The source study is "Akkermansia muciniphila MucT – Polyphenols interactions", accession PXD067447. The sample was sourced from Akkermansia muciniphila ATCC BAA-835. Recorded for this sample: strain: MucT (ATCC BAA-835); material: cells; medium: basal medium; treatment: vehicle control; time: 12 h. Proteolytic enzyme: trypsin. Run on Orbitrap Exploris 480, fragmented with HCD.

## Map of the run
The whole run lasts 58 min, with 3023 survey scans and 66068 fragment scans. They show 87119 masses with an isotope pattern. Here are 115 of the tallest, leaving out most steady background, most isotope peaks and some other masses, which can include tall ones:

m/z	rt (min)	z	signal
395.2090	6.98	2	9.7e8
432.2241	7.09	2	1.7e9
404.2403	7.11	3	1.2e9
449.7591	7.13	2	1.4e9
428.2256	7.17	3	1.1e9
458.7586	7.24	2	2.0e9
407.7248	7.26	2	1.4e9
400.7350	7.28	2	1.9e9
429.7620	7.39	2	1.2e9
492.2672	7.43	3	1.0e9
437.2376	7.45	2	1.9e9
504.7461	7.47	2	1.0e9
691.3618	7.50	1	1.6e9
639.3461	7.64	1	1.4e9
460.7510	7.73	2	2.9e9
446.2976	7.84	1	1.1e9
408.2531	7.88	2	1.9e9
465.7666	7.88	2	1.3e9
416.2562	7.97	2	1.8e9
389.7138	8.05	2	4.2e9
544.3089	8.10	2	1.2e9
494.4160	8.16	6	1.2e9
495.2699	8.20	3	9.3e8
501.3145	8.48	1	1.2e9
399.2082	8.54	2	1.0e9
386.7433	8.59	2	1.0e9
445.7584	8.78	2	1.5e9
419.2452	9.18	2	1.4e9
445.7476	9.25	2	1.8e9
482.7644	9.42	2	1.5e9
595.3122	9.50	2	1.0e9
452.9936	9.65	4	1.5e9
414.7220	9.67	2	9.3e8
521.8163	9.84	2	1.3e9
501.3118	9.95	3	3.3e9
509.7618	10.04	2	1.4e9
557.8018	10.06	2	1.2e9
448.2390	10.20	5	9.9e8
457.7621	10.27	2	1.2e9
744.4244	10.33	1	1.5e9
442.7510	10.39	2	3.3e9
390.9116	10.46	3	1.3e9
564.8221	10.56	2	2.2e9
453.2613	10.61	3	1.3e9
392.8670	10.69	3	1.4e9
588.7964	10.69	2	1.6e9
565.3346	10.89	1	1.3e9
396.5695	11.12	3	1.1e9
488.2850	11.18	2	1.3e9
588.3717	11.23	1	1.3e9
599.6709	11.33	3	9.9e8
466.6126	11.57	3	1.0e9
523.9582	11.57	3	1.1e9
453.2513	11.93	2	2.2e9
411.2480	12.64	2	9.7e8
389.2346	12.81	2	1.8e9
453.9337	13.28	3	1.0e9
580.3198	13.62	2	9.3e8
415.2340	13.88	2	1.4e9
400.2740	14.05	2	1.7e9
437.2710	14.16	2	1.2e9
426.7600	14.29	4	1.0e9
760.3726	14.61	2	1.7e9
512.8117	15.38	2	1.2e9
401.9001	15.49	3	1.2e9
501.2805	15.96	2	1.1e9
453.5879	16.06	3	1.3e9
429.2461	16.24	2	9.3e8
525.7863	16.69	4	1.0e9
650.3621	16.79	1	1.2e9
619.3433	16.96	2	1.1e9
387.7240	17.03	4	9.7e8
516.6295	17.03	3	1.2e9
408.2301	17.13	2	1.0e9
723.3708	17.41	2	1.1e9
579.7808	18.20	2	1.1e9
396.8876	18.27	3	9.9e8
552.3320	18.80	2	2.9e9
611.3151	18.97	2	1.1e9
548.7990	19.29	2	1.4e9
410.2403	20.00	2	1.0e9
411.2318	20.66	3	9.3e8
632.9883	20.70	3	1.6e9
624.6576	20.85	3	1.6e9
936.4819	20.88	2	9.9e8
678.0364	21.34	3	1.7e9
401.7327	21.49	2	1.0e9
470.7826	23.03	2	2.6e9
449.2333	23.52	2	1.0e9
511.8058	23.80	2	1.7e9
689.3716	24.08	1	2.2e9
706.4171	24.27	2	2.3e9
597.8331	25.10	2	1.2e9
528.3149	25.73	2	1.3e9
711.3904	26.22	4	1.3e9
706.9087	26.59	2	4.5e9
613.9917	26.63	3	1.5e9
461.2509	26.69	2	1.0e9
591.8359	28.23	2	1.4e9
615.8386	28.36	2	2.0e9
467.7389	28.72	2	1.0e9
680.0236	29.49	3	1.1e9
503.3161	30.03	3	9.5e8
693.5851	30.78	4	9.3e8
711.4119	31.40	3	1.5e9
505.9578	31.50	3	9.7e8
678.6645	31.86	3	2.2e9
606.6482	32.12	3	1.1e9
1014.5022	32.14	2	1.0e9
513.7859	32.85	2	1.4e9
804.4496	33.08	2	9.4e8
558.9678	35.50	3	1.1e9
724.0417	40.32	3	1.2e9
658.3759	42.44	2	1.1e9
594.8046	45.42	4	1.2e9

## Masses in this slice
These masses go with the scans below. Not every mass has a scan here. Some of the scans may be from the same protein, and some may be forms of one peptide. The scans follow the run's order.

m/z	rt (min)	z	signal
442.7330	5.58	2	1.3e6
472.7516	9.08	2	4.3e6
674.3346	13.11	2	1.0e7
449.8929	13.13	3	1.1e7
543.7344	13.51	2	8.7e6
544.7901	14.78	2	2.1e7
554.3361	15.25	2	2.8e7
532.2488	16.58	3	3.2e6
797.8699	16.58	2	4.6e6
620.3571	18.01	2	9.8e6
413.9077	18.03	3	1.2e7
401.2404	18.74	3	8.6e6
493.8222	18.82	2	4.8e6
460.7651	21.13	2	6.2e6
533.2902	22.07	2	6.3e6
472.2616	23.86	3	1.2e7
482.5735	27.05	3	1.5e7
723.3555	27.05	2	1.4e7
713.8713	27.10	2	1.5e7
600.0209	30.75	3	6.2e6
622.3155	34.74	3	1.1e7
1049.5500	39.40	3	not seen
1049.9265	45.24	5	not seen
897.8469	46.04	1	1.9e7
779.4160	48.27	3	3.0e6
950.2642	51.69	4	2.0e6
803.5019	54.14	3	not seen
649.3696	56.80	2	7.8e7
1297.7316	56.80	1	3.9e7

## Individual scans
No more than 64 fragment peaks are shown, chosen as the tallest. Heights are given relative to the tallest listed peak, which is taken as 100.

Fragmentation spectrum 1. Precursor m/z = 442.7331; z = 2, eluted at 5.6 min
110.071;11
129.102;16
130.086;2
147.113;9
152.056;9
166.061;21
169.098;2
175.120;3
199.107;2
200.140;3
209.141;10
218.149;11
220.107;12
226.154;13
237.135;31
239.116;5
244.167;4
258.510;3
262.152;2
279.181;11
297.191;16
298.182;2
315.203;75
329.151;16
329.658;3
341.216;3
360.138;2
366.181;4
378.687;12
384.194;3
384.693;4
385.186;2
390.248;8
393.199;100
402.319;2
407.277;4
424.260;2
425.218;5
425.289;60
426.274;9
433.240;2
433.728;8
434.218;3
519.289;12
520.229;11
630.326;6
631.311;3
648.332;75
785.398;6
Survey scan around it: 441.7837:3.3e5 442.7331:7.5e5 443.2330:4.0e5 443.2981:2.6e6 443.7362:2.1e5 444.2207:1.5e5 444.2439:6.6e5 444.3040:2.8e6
Matched peaks: 110.071 imm. H; 129.102 y1-18; 130.086 y1-17; 147.113 y1; 209.141 a2; 237.135 b2; 366.181 b3; 384.194 y6-18^2; 390.248 y3; 393.199 y6^2; 433.728 prec-18^2; 434.218 prec-17^2; 519.289 y4; 630.326 y5-18; 631.311 y5-17; 648.332 y5; 785.398 y6
Putative peptide: VHEESRK (high, 99%)
Protein: Uncharacterized protein (Amuc_0231, B2UMC5)

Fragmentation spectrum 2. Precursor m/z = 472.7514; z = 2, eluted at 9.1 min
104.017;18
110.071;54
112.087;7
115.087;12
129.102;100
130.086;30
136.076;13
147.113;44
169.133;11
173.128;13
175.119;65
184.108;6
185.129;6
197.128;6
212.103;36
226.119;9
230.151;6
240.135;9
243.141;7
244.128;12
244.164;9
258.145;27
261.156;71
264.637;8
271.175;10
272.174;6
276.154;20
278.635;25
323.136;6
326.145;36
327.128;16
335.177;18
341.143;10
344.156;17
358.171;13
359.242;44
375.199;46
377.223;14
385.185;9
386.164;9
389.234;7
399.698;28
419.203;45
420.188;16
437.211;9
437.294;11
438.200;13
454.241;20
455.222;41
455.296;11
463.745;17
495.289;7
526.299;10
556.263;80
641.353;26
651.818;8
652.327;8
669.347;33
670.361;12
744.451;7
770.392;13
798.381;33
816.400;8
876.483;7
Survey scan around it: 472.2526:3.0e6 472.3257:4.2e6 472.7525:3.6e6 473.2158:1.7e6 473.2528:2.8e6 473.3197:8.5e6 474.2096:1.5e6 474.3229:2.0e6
Matched peaks: 110.071 imm. H; 112.087 imm. R-17; 129.102 y1-18; 130.086 y1-17; 147.113 y1; 258.145 y2-18; 276.154 y2; 278.635 b4^2; 335.177 b5^2; 399.698 b6^2; 419.203 b3; 463.745 prec-18^2; 526.299 y4; 556.263 b4; 641.353 a5; 669.347 b5; 770.392 a6; 798.381 b6
Putative peptide: RFDHLEK (fairly high, 95%)
Protein: Aminoglycoside phosphotransferase (Amuc_2100, B2UPN1)

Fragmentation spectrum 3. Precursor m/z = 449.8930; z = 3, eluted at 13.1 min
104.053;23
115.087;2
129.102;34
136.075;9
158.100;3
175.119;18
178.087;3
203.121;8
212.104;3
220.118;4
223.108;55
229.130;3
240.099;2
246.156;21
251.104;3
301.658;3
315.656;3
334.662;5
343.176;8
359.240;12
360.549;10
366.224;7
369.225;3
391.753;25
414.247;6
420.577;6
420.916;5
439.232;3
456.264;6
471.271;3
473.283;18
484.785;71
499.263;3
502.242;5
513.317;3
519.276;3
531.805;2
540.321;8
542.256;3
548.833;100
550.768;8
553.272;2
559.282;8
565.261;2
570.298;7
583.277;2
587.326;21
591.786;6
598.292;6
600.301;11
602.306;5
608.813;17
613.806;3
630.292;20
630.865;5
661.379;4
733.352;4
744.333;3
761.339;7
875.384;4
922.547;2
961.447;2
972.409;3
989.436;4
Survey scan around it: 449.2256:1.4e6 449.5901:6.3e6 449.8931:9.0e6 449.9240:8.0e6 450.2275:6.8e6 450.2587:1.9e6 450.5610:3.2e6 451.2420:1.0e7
Matched peaks: 104.053 imm. M; 175.119 y1; 203.121 a2; 229.130 y2-17; 246.156 y2; 315.656 b5^2; 359.240 y3; 456.264 y4-17; 473.283 y4; 499.263 int(VRDQ); 502.242 b4; 550.768 y9-17^2; 559.282 y9^2; 570.298 y5-17; 587.326 y5; 600.301 y10-17^2; 602.306 a5; 608.813 y10^2; 630.292 b5; 733.352 a6; 761.339 b6; 875.384 b7; 961.447 y8; 972.409 b8-17; 989.436 b8
Putative peptide: MVRDQMNNIAR (high, 99%)
Protein: Uncharacterized protein (Amuc_0231, B2UMC5)

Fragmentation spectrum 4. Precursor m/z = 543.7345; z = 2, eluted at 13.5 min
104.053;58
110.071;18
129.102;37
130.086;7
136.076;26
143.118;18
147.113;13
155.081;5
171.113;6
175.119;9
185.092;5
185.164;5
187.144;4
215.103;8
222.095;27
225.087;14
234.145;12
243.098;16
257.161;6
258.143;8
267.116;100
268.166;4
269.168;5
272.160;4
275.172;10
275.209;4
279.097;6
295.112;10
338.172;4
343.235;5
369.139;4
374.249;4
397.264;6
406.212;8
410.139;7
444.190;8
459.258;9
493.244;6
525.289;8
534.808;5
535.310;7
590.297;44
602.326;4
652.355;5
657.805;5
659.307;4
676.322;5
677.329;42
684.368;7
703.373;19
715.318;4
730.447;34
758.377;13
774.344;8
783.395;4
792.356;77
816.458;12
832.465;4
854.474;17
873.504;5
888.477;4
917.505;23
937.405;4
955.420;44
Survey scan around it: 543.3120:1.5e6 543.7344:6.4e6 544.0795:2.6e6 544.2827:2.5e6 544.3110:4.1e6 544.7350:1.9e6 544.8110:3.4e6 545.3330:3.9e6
Matched peaks: 104.053 imm. M; 129.102 y1-18; 130.086 y1-17; 136.076 imm. Y; 147.113 y1; 185.092 int(SP); 257.161 y2-18; 258.143 y2-17; 267.116 a2; 275.172 y2; 279.097 int(YD); 295.112 b2; 406.212 y3; 410.139 b3; 444.190 int(PSMQ); 493.244 y4; 590.297 y5; 677.329 y6; 774.344 y7-18; 792.356 y7; 937.405 y8-18; 955.420 y8
Putative peptide: MYDSPSMQK (high, 99%)
Protein: Uncharacterized protein (Amuc_0231, B2UMC5)
Likely co-fragmented peptide: GLTITRPDSK/2 at m/z 544.31, with 171.113 b2; 234.145 y2; 272.160 b3; 602.326 y5; 703.373 y6; 816.458 y7; 854.474 b8; 917.505 y8

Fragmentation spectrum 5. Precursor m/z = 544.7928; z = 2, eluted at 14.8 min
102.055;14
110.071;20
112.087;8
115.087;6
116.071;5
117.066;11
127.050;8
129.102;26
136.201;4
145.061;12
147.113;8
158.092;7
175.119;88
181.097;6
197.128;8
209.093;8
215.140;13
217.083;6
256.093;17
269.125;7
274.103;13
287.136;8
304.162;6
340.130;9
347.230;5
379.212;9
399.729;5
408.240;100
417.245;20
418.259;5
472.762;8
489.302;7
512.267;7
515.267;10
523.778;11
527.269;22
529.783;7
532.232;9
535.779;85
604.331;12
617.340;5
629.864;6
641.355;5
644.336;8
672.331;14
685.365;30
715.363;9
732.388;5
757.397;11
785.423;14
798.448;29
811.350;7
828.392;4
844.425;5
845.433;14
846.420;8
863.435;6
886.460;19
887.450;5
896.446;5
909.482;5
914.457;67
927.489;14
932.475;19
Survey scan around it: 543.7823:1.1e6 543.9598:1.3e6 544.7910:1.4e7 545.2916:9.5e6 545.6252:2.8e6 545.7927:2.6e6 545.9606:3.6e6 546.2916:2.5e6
Matched peaks: 102.055 imm. E; 112.087 imm. R-17; 117.066 a2; 127.050 b2-18; 145.061 b2; 158.092 y1-17; 175.119 y1; 217.083 int(SE); 256.093 b3-18; 274.103 b3; 287.136 y2-17; 304.162 y2; 399.729 y6-17^2; 408.240 y6^2; 417.245 y3; 472.762 y7^2; 535.779 prec-18^2; 644.336 a6; 672.331 b6; 685.365 y5-17; 798.448 y6-17; 886.460 a8; 896.446 b8-18; 914.457 b8; 927.489 y7-17
Putative peptide: GSELRELER (fairly high, 90%)
Protein: Uncharacterized protein (Amuc_2114, B2UPP5)
Likely co-fragmented peptide: QPMQDAASLK/2 at m/z 544.77, with 147.113 y1; 347.230 y3; 489.302 y5; 604.331 y6; 732.388 y7

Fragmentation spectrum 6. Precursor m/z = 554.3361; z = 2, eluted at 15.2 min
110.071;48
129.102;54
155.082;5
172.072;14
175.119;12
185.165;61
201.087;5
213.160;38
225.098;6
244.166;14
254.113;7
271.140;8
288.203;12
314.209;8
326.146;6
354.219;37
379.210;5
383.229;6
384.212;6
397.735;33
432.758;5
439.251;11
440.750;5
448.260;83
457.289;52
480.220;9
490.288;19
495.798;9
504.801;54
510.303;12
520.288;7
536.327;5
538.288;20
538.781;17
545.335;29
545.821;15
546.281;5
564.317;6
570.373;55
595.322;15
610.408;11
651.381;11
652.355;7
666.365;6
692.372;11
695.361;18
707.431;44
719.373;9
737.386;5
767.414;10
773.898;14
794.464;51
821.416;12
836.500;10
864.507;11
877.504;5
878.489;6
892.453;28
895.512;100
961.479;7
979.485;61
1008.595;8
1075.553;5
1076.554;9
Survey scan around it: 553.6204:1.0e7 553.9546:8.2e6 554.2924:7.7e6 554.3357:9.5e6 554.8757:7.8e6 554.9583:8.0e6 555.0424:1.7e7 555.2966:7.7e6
Matched peaks: 175.119 y1; 185.165 a2; 213.160 b2; 288.203 y2; 439.251 b4; 448.260 y7^2; 495.798 y8-18^2; 504.801 y8^2; 545.335 prec-18^2; 545.821 prec-17^2; 877.504 y7-18; 878.489 y7-17; 895.512 y7; 1008.595 y8
Putative peptide: VLPEQRPIR (low, 40%)
Protein: Polysaccharide pyruvyl transferase domain-containing protein (CXU22_08775, A0A2N8HD51), if the peptide is right
Likely co-fragmented peptide: KSAEQFEIR/2 at m/z 554.29, with 564.317 y4; 692.372 y5; 821.416 y6; 892.453 y7; 979.485 y8

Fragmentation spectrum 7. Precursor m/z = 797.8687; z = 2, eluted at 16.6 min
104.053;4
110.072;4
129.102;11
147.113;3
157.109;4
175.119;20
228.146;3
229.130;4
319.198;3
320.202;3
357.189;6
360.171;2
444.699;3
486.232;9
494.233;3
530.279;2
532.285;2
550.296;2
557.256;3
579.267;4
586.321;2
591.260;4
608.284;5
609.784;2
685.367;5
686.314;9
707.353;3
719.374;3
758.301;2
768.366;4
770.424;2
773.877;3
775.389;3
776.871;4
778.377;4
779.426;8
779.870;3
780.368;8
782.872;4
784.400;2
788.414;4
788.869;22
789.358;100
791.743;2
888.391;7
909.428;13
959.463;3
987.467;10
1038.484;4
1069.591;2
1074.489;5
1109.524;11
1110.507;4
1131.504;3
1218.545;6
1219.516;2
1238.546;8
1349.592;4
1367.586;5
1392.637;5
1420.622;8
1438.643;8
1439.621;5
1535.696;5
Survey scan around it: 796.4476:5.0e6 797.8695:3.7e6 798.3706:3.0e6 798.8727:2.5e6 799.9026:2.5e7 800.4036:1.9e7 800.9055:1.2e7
Matched peaks: 104.053 imm. M; 157.109 y1-18; 175.119 y1; 228.146 b2; 229.130 y2-17; 357.189 b3; 360.171 y3-17; 444.699 b8^2; 486.232 b4; 494.233 b9^2; 557.256 b11-18^2; 591.260 y6-17; 608.284 y6; 609.784 b12^2; 686.314 b6; 707.353 y7; 788.869 prec-18^2; 789.358 prec-17^2; 888.391 b8; 909.428 y9; 959.463 a9; 987.467 b9; 1038.484 y10; 1074.489 b10; 1109.524 y11; 1131.504 b11; 1218.545 b12; 1238.546 y12; 1349.592 b13; 1367.586 y13; 1392.637 a14; 1420.622 b14; 1438.643 y14
Putative peptide: RAEEAEMAVSGSMAR (high, 99%)
Protein: Uncharacterized protein (Amuc_0231, B2UMC5)

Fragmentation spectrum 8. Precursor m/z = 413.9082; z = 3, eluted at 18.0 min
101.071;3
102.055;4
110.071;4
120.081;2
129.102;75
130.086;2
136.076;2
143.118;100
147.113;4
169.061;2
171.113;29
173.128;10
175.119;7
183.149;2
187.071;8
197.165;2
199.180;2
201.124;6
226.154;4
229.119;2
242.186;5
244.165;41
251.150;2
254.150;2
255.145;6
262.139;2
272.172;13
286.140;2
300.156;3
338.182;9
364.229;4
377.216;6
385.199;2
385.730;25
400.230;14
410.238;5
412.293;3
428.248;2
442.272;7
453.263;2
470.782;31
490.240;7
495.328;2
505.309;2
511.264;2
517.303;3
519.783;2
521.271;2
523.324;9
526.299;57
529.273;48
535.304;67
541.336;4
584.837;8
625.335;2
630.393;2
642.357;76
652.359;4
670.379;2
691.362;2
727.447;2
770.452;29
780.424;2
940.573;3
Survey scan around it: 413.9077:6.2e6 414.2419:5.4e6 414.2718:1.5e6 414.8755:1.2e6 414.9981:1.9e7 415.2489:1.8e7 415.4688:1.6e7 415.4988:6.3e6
Matched peaks: 101.071 imm. Q; 102.055 imm. E; 143.118 a2; 169.061 int(EG-18); 171.113 b2; 175.119 y1; 187.071 int(EG); 201.124 int(VE-28); 229.119 int(VE); 242.186 int(LK); 255.145 y2-17; 272.172 y2; 286.140 int(VEG); 300.156 b3; 377.216 y6-17^2; 385.730 y6^2; 400.230 y3; 412.293 int(GLKI); 428.248 int(EGLK); 442.272 y7^2; 470.782 y8^2; 511.264 y4-18; 526.299 y9-18^2; 529.273 y4; 535.304 y9^2; 584.837 y10^2; 625.335 y5-17; 642.357 y5; 770.452 y6
Putative peptide: AVEGLKIEQPR (high, 99%)
Protein: Uncharacterized protein (Amuc_0231, B2UMC5)

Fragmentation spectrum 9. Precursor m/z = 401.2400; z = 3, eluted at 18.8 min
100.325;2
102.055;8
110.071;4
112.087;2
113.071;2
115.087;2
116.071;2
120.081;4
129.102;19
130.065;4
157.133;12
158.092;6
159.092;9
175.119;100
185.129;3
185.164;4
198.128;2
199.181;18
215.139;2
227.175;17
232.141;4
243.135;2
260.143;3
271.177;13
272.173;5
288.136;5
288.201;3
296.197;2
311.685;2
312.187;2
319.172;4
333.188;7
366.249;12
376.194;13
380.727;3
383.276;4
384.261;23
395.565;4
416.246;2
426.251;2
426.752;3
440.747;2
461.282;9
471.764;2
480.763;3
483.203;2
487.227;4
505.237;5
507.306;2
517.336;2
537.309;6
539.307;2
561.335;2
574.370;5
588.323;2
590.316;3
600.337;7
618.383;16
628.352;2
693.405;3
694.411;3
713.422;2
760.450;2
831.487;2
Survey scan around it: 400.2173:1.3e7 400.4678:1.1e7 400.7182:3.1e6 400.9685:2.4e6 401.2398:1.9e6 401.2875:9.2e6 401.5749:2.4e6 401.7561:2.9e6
Matched peaks: 102.055 imm. E; 112.087 imm. R-17; 158.092 y1-17; 159.092 imm. W; 175.119 y1; 333.188 y3; 380.727 y6^2; 395.565 prec-17^3; 416.246 y7^2; 426.752 b7-17^2; 461.282 y4; 471.764 y8-18^2; 480.763 y8^2; 537.309 y9^2; 574.370 y5; 628.352 b5; 760.450 y6; 831.487 y7
Putative peptide: KLEAWLKASR (high, 99%)
Protein: Uncharacterized protein (Amuc_2170, B2UPU9)
Likely co-fragmented peptide: KTAIAHAWLTEGSGR/4 at m/z 400.22, with 232.141 y2; 319.172 y3; 376.194 y4; 505.237 y5; 693.405 b7

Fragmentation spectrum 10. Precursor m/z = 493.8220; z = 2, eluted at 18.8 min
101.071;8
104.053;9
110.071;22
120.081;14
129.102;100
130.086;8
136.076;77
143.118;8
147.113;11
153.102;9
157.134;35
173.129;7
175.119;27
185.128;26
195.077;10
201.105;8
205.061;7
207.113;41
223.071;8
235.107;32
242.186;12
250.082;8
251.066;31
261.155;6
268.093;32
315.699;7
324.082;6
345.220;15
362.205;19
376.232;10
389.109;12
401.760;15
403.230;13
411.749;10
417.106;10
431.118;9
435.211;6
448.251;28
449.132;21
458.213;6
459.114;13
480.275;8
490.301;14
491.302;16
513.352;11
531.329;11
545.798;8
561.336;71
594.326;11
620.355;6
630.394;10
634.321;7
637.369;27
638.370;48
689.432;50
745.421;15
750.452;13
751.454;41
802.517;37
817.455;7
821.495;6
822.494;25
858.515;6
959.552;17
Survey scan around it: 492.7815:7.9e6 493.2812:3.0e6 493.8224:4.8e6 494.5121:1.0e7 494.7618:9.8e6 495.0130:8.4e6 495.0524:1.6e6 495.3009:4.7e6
Matched peaks: 157.134 a2; 175.119 y1; 185.128 b2; 345.220 y6^2; 401.760 y7^2; 448.251 y4; 561.336 y5; 689.432 y6; 802.517 y7
Putative peptide: ALLKLTTAR (high, 99%)
Protein: Uncharacterized protein (Amuc_0231, B2UMC5)
Likely co-fragmented peptide: KGKDGSSQPMTLDVKLDR/4 at m/z 494.51, with 403.230 y3; 531.329 y4; 630.394 y5; 745.421 y6; 959.552 y8

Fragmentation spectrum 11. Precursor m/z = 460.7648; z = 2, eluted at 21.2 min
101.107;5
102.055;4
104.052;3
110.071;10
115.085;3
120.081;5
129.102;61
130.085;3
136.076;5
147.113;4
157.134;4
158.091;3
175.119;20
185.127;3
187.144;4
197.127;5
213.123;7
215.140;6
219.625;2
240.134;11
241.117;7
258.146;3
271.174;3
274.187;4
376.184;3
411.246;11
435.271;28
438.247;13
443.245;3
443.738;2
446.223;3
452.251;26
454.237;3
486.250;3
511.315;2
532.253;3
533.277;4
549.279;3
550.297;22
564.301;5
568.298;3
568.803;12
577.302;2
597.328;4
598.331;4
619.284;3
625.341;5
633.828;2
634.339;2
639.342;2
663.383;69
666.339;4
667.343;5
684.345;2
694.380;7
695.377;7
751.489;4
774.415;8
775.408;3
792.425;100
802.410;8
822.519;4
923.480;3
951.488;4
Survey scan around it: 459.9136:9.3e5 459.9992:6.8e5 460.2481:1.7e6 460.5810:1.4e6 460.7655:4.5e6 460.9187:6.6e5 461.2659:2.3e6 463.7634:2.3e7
Matched peaks: 101.107 a1; 102.055 imm. E; 120.081 imm. F; 158.091 y1-17; 175.119 y1; 240.134 b2-18; 241.117 b2-17; 258.146 b2; 271.174 y2-17; 376.184 int(LDF); 435.271 y3; 452.251 prec-17^2; 533.277 y4-17; 550.297 y4; 663.383 y5; 774.415 y6-18; 792.425 y6
Putative peptide: KELDFIR (high, 99%)
Protein: Aminoglycoside phosphotransferase (Amuc_2100, B2UPN1)
Likely co-fragmented peptide: ELGRPMPWHVR/3 at m/z 459.91, with 274.187 y2; 411.246 y3; 597.328 y4; 684.345 b6; 694.380 y5

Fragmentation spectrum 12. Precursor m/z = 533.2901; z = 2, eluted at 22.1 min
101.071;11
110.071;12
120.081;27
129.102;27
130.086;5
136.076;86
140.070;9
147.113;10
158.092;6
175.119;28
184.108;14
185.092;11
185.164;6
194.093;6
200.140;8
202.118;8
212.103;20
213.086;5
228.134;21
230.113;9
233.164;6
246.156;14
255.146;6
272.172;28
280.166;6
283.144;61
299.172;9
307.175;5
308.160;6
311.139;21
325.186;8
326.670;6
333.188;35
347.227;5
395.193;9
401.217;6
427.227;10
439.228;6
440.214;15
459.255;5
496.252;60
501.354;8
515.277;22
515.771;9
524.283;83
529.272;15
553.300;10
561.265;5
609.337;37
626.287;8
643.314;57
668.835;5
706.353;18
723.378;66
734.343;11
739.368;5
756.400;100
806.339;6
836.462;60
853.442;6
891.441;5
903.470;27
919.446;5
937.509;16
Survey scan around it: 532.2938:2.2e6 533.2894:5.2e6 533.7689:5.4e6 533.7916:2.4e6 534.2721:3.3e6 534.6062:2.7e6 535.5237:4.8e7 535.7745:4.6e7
Matched peaks: 101.071 a1; 136.076 imm. Y; 158.092 y1-17; 175.119 y1; 200.140 int(LN-28); 202.118 a2; 212.103 b2-18; 213.086 b2-17; 228.134 int(LN); 230.113 b2; 246.156 y2; 325.186 b3-18; 333.188 y3; 439.228 b4-18; 440.214 b4-17; 496.252 y4; 524.283 prec-18^2; 553.300 b5-17; 609.337 y5; 706.353 y6-17; 723.378 y6; 836.462 y7; 937.509 y8
Putative peptide: QTLNLYSAR (high, 99%)
Protein: Aminoglycoside phosphotransferase (Amuc_2100, B2UPN1)
Likely co-fragmented peptide: YFLNQEPR/2 at m/z 533.77, with 272.172 y2; 311.139 b2; 401.217 y3; 529.272 y4; 643.314 y5; 756.400 y6; 903.470 y7

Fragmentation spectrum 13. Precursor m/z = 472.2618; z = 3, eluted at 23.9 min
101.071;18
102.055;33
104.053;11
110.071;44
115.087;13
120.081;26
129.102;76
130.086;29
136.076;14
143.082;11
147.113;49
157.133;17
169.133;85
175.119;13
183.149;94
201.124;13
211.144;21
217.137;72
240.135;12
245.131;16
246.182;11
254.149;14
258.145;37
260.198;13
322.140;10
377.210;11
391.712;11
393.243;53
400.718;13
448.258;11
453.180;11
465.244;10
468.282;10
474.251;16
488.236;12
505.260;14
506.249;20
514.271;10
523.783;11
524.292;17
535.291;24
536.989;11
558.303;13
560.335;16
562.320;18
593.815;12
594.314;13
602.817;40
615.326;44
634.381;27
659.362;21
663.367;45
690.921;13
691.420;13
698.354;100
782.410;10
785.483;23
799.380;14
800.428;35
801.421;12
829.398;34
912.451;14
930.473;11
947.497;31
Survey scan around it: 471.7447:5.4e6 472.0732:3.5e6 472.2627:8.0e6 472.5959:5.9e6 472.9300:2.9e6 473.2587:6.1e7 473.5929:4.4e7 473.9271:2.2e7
Matched peaks: 101.071 imm. Q; 110.071 imm. H; 120.081 imm. F; 129.102 y1-18; 130.086 y1-17; 147.113 y1; 183.149 a2; 211.144 b2; 258.145 y2-17; 391.712 y7-18^2; 400.718 y7^2; 465.244 y8-18^2; 468.282 b5; 474.251 y8^2; 505.260 b10-18^2; 523.783 y9^2; 562.320 y5; 593.815 y11-18^2; 594.314 y11-18^2 isotope; 602.817 y11^2; 659.362 y12^2; 663.367 y6; 782.410 y7-18; 800.428 y7; 930.473 y8-17; 947.497 y8
Putative peptide: PLSAVFHTSSLQK (high, 99%)
Protein: Aminoglycoside phosphotransferase (Amuc_2100, B2UPN1)

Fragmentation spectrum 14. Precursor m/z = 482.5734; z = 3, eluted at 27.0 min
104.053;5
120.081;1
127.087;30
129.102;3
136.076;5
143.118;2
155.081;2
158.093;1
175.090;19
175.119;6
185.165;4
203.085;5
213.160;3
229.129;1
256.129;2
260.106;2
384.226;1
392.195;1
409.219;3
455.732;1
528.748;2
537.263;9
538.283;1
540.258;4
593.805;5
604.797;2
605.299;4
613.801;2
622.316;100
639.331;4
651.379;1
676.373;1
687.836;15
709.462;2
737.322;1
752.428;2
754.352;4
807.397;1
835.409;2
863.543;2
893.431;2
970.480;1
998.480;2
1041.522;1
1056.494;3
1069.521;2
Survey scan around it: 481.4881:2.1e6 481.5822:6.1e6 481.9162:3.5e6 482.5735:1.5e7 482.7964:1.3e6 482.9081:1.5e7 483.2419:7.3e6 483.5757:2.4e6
Matched peaks: 104.053 imm. M; 136.076 imm. Y; 158.093 y1-17; 175.090 a2; 175.119 y1; 203.085 b2; 229.129 y2-17; 260.106 b3; 392.195 y3-17; 409.219 y3; 455.732 y7^2; 528.748 y8-17^2; 537.263 y8^2; 540.258 y4; 593.805 y9^2; 613.801 y10-17^2; 622.316 y10^2; 639.331 y5; 687.836 y11^2; 737.322 y6-17; 754.352 y6; 893.431 y7-17; 1056.494 y8-17
Putative peptide: AMGLYRDVMYAR (high, 99%)
Protein: Uncharacterized protein (Amuc_0231, B2UMC5)

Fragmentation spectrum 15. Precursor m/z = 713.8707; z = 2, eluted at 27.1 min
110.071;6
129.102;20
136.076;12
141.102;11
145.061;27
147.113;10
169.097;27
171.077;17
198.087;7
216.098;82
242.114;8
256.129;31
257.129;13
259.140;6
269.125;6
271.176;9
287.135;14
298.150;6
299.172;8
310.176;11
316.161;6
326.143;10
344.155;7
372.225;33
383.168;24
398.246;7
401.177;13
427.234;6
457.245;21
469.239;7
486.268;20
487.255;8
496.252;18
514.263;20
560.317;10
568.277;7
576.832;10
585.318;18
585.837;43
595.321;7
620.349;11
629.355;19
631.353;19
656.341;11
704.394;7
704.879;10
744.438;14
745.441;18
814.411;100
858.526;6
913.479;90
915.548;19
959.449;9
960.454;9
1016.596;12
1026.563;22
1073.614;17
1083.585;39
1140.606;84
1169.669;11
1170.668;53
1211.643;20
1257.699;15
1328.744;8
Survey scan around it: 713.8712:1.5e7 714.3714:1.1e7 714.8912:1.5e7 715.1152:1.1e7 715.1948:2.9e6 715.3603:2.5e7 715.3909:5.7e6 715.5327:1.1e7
Matched peaks: 129.102 y1-18; 136.076 imm. Y; 145.061 b2; 147.113 y1; 198.087 b3-18; 216.098 b3; 259.140 a4; 269.125 b4-18; 287.135 b4; 299.172 int(AGGL); 310.176 y2; 316.161 a5; 326.143 b5-18; 344.155 b5; 383.168 b6-18; 401.177 b6; 457.245 y3; 486.268 a7; 496.252 b7-18; 514.263 b7; 568.277 y4-17; 595.321 b8-18; 656.341 y5; 814.411 y7; 913.479 y8; 1026.563 y9; 1083.585 y10; 1140.606 y11; 1211.643 y12
Putative peptide: SGAAGGLVTGAQFYK (high, 99%)
Protein: Uncharacterized protein (Amuc_2114, B2UPP5)

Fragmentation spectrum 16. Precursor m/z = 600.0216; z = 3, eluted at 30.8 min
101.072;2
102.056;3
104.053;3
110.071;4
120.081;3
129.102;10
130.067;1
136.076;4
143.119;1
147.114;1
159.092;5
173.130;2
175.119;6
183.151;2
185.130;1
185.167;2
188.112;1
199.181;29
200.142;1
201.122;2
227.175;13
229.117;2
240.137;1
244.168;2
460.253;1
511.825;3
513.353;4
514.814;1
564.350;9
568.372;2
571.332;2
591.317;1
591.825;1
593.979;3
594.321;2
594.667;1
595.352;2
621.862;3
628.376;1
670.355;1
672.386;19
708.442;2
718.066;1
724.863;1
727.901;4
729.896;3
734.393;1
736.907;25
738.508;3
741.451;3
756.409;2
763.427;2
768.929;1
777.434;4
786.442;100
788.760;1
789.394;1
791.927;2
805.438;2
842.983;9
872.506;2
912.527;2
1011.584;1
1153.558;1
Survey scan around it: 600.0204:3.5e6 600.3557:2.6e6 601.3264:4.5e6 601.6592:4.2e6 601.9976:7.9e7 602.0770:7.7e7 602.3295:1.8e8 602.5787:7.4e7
Matched peaks: 102.056 imm. E; 173.130 int(VT-28); 175.119 y1; 199.181 a2; 201.122 int(VT); 227.175 b2; 229.117 int(VE); 514.814 y9^2; 564.350 y10^2; 621.862 y11^2; 672.386 y12^2; 727.901 y13-18^2; 736.907 y13^2; 777.434 y14-18^2; 786.442 y14^2; 842.983 y15^2; 912.527 y8-17
Putative peptide: LIVETDVVTRSPLLSR (high, 99%)
Protein: Uncharacterized protein (Amuc_0231, B2UMC5)

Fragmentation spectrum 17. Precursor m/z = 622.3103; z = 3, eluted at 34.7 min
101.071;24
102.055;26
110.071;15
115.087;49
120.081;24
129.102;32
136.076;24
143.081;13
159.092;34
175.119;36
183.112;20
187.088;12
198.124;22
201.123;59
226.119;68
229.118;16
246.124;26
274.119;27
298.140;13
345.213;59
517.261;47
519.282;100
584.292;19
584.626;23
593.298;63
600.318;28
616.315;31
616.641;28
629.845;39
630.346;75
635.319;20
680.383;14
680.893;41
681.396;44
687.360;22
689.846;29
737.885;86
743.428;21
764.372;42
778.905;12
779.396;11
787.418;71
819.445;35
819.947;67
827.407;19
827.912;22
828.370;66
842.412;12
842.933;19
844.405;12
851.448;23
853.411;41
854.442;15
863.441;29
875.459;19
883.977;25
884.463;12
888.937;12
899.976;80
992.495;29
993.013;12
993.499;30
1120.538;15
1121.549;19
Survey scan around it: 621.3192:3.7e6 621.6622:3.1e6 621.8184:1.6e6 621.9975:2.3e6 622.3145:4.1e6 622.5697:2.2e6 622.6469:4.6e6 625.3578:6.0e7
Matched peaks: 102.055 imm. E; 115.087 a2; 120.081 imm. F; 143.081 b2; 519.282 y8^2; 584.292 b6; 616.315 prec-18^3; 616.641 prec-17^3; 635.319 y5; 689.846 y11^2; 828.370 b8; 853.411 y14-17^2; 888.937 y15-17^2
Putative peptide: AAGMRPEDVFRLMRES (fairly high, 90%)
Protein: Glutamyl-tRNA synthetase class Ic (Amuc_1491, B2UL40)
Likely co-fragmented peptide: YFRPAEVEQLLGDPTK/3 at m/z 621.66, with 345.213 y3; 517.261 y5; 630.346 y6; 743.428 y7; 764.372 b6; 863.441 b7; 1120.538 b9

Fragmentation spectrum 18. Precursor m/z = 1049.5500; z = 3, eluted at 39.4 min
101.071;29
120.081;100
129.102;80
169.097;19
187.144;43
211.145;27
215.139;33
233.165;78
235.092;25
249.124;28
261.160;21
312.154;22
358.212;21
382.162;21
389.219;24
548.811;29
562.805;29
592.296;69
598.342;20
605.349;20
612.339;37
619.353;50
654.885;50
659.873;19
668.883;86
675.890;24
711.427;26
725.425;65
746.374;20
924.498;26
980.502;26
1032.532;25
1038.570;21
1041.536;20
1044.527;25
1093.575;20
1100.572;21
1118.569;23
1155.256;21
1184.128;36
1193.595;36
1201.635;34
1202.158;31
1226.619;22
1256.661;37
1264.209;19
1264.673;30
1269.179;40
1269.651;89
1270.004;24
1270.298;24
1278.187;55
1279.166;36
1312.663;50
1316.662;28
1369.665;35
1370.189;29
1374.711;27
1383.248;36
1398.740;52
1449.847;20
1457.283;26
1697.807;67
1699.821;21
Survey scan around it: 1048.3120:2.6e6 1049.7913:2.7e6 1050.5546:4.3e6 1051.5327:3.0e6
Matched peaks: 120.081 imm. F; 235.092 y2; 249.124 b4^2; 358.212 int(PLF); 382.162 y3; 562.805 b10^2; 592.296 y5; 612.339 b11^2; 659.873 b12-18^2; 668.883 b12^2; 725.425 b13^2; 1184.128 b21^2; 1269.179 b23-18^2; 1269.651 b23-17^2; 1278.187 b23^2; 1374.711 b25-17^2; 1383.248 b25^2; 1449.847 b13; 1697.807 y15
Putative peptide: RPENEGKTIVVLLPDTGDRYLSTPLFTD (fairly high, 90%)
Protein: Cysteine synthase (Amuc_2014, B2UP53)

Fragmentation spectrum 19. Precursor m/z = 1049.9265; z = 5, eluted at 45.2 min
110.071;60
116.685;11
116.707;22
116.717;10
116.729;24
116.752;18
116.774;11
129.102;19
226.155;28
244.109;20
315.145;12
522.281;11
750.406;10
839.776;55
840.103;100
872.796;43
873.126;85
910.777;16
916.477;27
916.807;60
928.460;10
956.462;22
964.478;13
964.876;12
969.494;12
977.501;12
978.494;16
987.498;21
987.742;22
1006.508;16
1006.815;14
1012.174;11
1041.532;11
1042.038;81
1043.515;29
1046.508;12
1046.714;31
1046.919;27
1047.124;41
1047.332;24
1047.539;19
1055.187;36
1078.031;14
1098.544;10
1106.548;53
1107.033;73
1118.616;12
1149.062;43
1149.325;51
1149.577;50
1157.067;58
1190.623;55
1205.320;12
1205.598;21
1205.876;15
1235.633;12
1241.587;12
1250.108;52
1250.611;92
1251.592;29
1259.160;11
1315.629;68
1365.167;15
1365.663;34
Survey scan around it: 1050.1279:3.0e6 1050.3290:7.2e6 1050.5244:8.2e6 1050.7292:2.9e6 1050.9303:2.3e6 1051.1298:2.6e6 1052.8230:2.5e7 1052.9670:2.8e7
Matched peaks: nothing assigned
Putative peptide: not identified

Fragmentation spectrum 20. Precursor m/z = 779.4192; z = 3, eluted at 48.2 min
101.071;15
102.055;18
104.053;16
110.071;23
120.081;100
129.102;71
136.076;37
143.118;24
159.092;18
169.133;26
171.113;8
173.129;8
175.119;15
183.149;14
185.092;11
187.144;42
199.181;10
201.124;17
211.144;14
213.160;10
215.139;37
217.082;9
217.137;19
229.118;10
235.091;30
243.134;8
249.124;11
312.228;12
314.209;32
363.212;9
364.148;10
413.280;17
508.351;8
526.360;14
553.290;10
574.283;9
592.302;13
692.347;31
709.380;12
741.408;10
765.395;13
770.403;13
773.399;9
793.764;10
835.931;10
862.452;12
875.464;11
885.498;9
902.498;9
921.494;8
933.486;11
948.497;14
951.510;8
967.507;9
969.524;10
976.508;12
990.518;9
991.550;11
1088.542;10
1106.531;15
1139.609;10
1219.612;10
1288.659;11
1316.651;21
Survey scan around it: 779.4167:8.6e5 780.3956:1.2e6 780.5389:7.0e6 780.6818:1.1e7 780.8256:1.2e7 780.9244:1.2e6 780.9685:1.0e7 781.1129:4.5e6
Matched peaks: 120.081 imm. F; 136.076 imm. Y; 187.144 a2; 215.139 b2; 217.082 y2-18; 235.091 y2; 312.228 int(IVV); 314.209 b3; 364.148 y3-18; 413.280 b4; 508.351 b5-18; 526.360 b5; 574.283 y5-18; 592.302 y5; 875.464 y8-18; 921.494 b17^2; 969.524 b18-17^2
Putative peptide: TIVVLLPDTGDRYLSTPLFTD (fairly high, 90%)
Protein: Cysteine synthase (Amuc_2014, B2UP53)

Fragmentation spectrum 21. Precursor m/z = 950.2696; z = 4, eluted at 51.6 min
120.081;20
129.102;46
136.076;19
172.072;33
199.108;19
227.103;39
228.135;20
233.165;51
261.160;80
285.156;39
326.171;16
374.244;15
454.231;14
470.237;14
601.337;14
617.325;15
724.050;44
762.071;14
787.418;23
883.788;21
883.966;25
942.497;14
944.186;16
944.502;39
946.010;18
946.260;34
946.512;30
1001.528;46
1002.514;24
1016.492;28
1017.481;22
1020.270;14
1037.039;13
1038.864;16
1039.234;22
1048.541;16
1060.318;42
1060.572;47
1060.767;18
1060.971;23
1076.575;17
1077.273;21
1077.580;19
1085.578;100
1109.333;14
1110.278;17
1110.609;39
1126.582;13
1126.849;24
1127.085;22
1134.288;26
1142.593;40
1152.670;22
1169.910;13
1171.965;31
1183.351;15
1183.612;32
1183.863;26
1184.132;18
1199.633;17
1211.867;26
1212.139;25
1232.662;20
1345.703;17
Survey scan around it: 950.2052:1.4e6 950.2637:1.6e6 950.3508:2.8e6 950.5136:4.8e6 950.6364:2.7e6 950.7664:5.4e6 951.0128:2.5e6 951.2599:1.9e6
Matched peaks: 129.102 y1-18; 136.076 imm. Y; 172.072 b2; 285.156 b3; 470.237 b5; 617.325 y7; 724.050 y22^3; 762.071 y23^3; 946.010 prec-17^4; 946.260 prec-17^4 isotope; 946.512 prec-17^4 2nd isotope; 1001.528 y20^2; 1037.039 y21^2; 1076.575 y31^3; 1085.578 y22^2; 1110.278 y32^3; 1110.609 y32^3 isotope; 1142.593 y23^2; 1171.965 y34^3
Putative peptide: NGLNATLLAKLEYLNPAGSVKDRIAQAMIDAAEAAGK (medium, 70%) / NGLNATILAKLEYLNPAGSVKDRIAQAMIDAAEAAGK (very low, 20%)
The sequence fits with Ile and with Leu.
Protein: Cysteine synthase (Amuc_2014, B2UP53)

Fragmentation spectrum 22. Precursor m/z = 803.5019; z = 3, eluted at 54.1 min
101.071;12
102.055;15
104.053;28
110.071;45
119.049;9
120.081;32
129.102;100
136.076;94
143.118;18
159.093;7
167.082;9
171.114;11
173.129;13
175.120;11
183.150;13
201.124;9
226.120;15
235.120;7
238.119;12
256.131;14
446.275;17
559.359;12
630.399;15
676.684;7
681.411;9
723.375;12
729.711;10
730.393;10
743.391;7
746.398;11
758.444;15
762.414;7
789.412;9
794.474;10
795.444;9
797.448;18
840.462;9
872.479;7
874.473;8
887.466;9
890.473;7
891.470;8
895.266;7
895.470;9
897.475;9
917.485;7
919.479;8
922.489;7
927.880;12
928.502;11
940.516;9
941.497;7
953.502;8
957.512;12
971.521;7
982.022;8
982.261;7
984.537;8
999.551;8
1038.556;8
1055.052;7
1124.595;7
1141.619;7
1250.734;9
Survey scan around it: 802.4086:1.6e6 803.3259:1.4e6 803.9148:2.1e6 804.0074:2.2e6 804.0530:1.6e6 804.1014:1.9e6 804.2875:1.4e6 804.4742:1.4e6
Matched peaks: 110.071 imm. H; 129.102 b2^2; 159.093 imm. W; 446.275 y3; 559.359 y4
Putative peptide: KKLPPLHLAAAVLAAIGGAGILWK (very low, 25%) / MIRVMMLAPVLVILSIILARR (very low, 20%)
More than one sequence is compatible with the scan.
Protein: EamA family transporter (CXU22_00540, A0A2N8HGW6), if the peptide is right

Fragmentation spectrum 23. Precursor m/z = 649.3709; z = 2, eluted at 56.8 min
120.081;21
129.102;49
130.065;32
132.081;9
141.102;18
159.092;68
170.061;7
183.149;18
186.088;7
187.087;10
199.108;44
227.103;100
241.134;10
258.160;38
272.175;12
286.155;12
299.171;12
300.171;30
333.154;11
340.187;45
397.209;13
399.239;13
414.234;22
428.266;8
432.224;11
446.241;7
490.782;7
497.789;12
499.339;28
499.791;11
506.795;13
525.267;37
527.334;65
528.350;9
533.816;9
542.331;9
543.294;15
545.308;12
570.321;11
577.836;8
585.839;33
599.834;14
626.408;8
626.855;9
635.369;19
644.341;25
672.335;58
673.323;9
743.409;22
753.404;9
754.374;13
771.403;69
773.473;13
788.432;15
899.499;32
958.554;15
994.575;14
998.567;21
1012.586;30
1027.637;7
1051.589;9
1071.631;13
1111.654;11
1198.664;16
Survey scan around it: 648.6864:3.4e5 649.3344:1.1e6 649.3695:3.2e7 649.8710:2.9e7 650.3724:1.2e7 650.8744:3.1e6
Matched peaks: 399.239 b4; 428.266 y4; 499.339 a5; 527.334 b5; 753.404 y8-18
Putative peptide: KAAQKQASGGRVP (fairly high, 90%)
Protein: EamA family transporter (CXU22_00540, A0A2N8HGW6)

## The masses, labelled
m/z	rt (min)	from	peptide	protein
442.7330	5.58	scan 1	VHEESRK	Uncharacterized protein (B2UMC5)
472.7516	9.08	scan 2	RFDHLEK	Aminoglycoside phosphotransferase (B2UPN1)
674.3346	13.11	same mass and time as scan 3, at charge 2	MVRDQMNNIAR	Uncharacterized protein (B2UMC5)
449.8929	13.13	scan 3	MVRDQMNNIAR	Uncharacterized protein (B2UMC5)
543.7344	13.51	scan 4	MYDSPSMQK	Uncharacterized protein (B2UMC5)
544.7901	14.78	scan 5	GSELRELER	Uncharacterized protein (B2UPP5)
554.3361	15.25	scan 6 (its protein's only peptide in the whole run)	VLPEQRPIR (only a guess)	Polysaccharide pyruvyl transferase domain-containing protein (A0A2N8HD51), if the peptide is right (rests on one peptide)
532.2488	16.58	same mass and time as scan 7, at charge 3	RAEEAEMAVSGSMAR	Uncharacterized protein (B2UMC5)
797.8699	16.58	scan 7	RAEEAEMAVSGSMAR	Uncharacterized protein (B2UMC5)
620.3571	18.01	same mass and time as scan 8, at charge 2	AVEGLKIEQPR	Uncharacterized protein (B2UMC5)
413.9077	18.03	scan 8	AVEGLKIEQPR	Uncharacterized protein (B2UMC5)
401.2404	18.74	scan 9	KLEAWLKASR	Uncharacterized protein (B2UPU9)
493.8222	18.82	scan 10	ALLKLTTAR	Uncharacterized protein (B2UMC5)
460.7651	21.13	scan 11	KELDFIR	Aminoglycoside phosphotransferase (B2UPN1)
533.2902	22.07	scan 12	QTLNLYSAR	Aminoglycoside phosphotransferase (B2UPN1)
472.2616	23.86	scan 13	PLSAVFHTSSLQK	Aminoglycoside phosphotransferase (B2UPN1)
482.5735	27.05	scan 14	AMGLYRDVMYAR	Uncharacterized protein (B2UMC5)
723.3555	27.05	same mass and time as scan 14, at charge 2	AMGLYRDVMYAR	Uncharacterized protein (B2UMC5)
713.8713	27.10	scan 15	SGAAGGLVTGAQFYK	Uncharacterized protein (B2UPP5)
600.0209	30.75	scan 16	LIVETDVVTRSPLLSR	Uncharacterized protein (B2UMC5)
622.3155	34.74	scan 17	AAGMRPEDVFRLMRES	Glutamyl-tRNA synthetase class Ic (B2UL40)
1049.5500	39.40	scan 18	RPENEGKTIVVLLPDTGDRYLSTPLFTD	Cysteine synthase (B2UP53)
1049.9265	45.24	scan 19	unknown	-
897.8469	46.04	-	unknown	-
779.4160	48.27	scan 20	TIVVLLPDTGDRYLSTPLFTD	Cysteine synthase (B2UP53)
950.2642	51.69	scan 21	NGLNATLLAKLEYLNPAGSVKDRIAQAMIDAAEAAGK (I or L uncertain)	Cysteine synthase (B2UP53)
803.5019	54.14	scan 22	KKLPPLHLAAAVLAAIGGAGILWK (only a guess)	EamA family transporter (A0A2N8HGW6), if the peptide is right
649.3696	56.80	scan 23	KAAQKQASGGRVP	EamA family transporter (A0A2N8HGW6)
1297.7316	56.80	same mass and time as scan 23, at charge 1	KAAQKQASGGRVP	EamA family transporter (A0A2N8HGW6)

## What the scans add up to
- Scans 1, 3, 4, 7, 8, 10, 14 and 16: 8 peptides of Uncharacterized protein (Amuc_0231, B2UMC5). These scans cover residues 111-117, 219-229, 266-294 and 376-418 of its 418 residues.
- Scans 2, 11, 12 and 13: 4 peptides of Aminoglycoside phosphotransferase (Amuc_2100, B2UPN1). These scans cover residues 2-14, 99-107, 177-183 and 198-204 of its 382 residues.
- Scans 5 and 15: 2 peptides of Uncharacterized protein (Amuc_2114, B2UPP5). These scans cover residues 191-205 and 229-237 of its 259 residues.
- Scans 18, 20 and 21: 3 peptides of Cysteine synthase (Amuc_2014, B2UP53). These scans cover residues 26-62 and 282-309 of its 309 residues.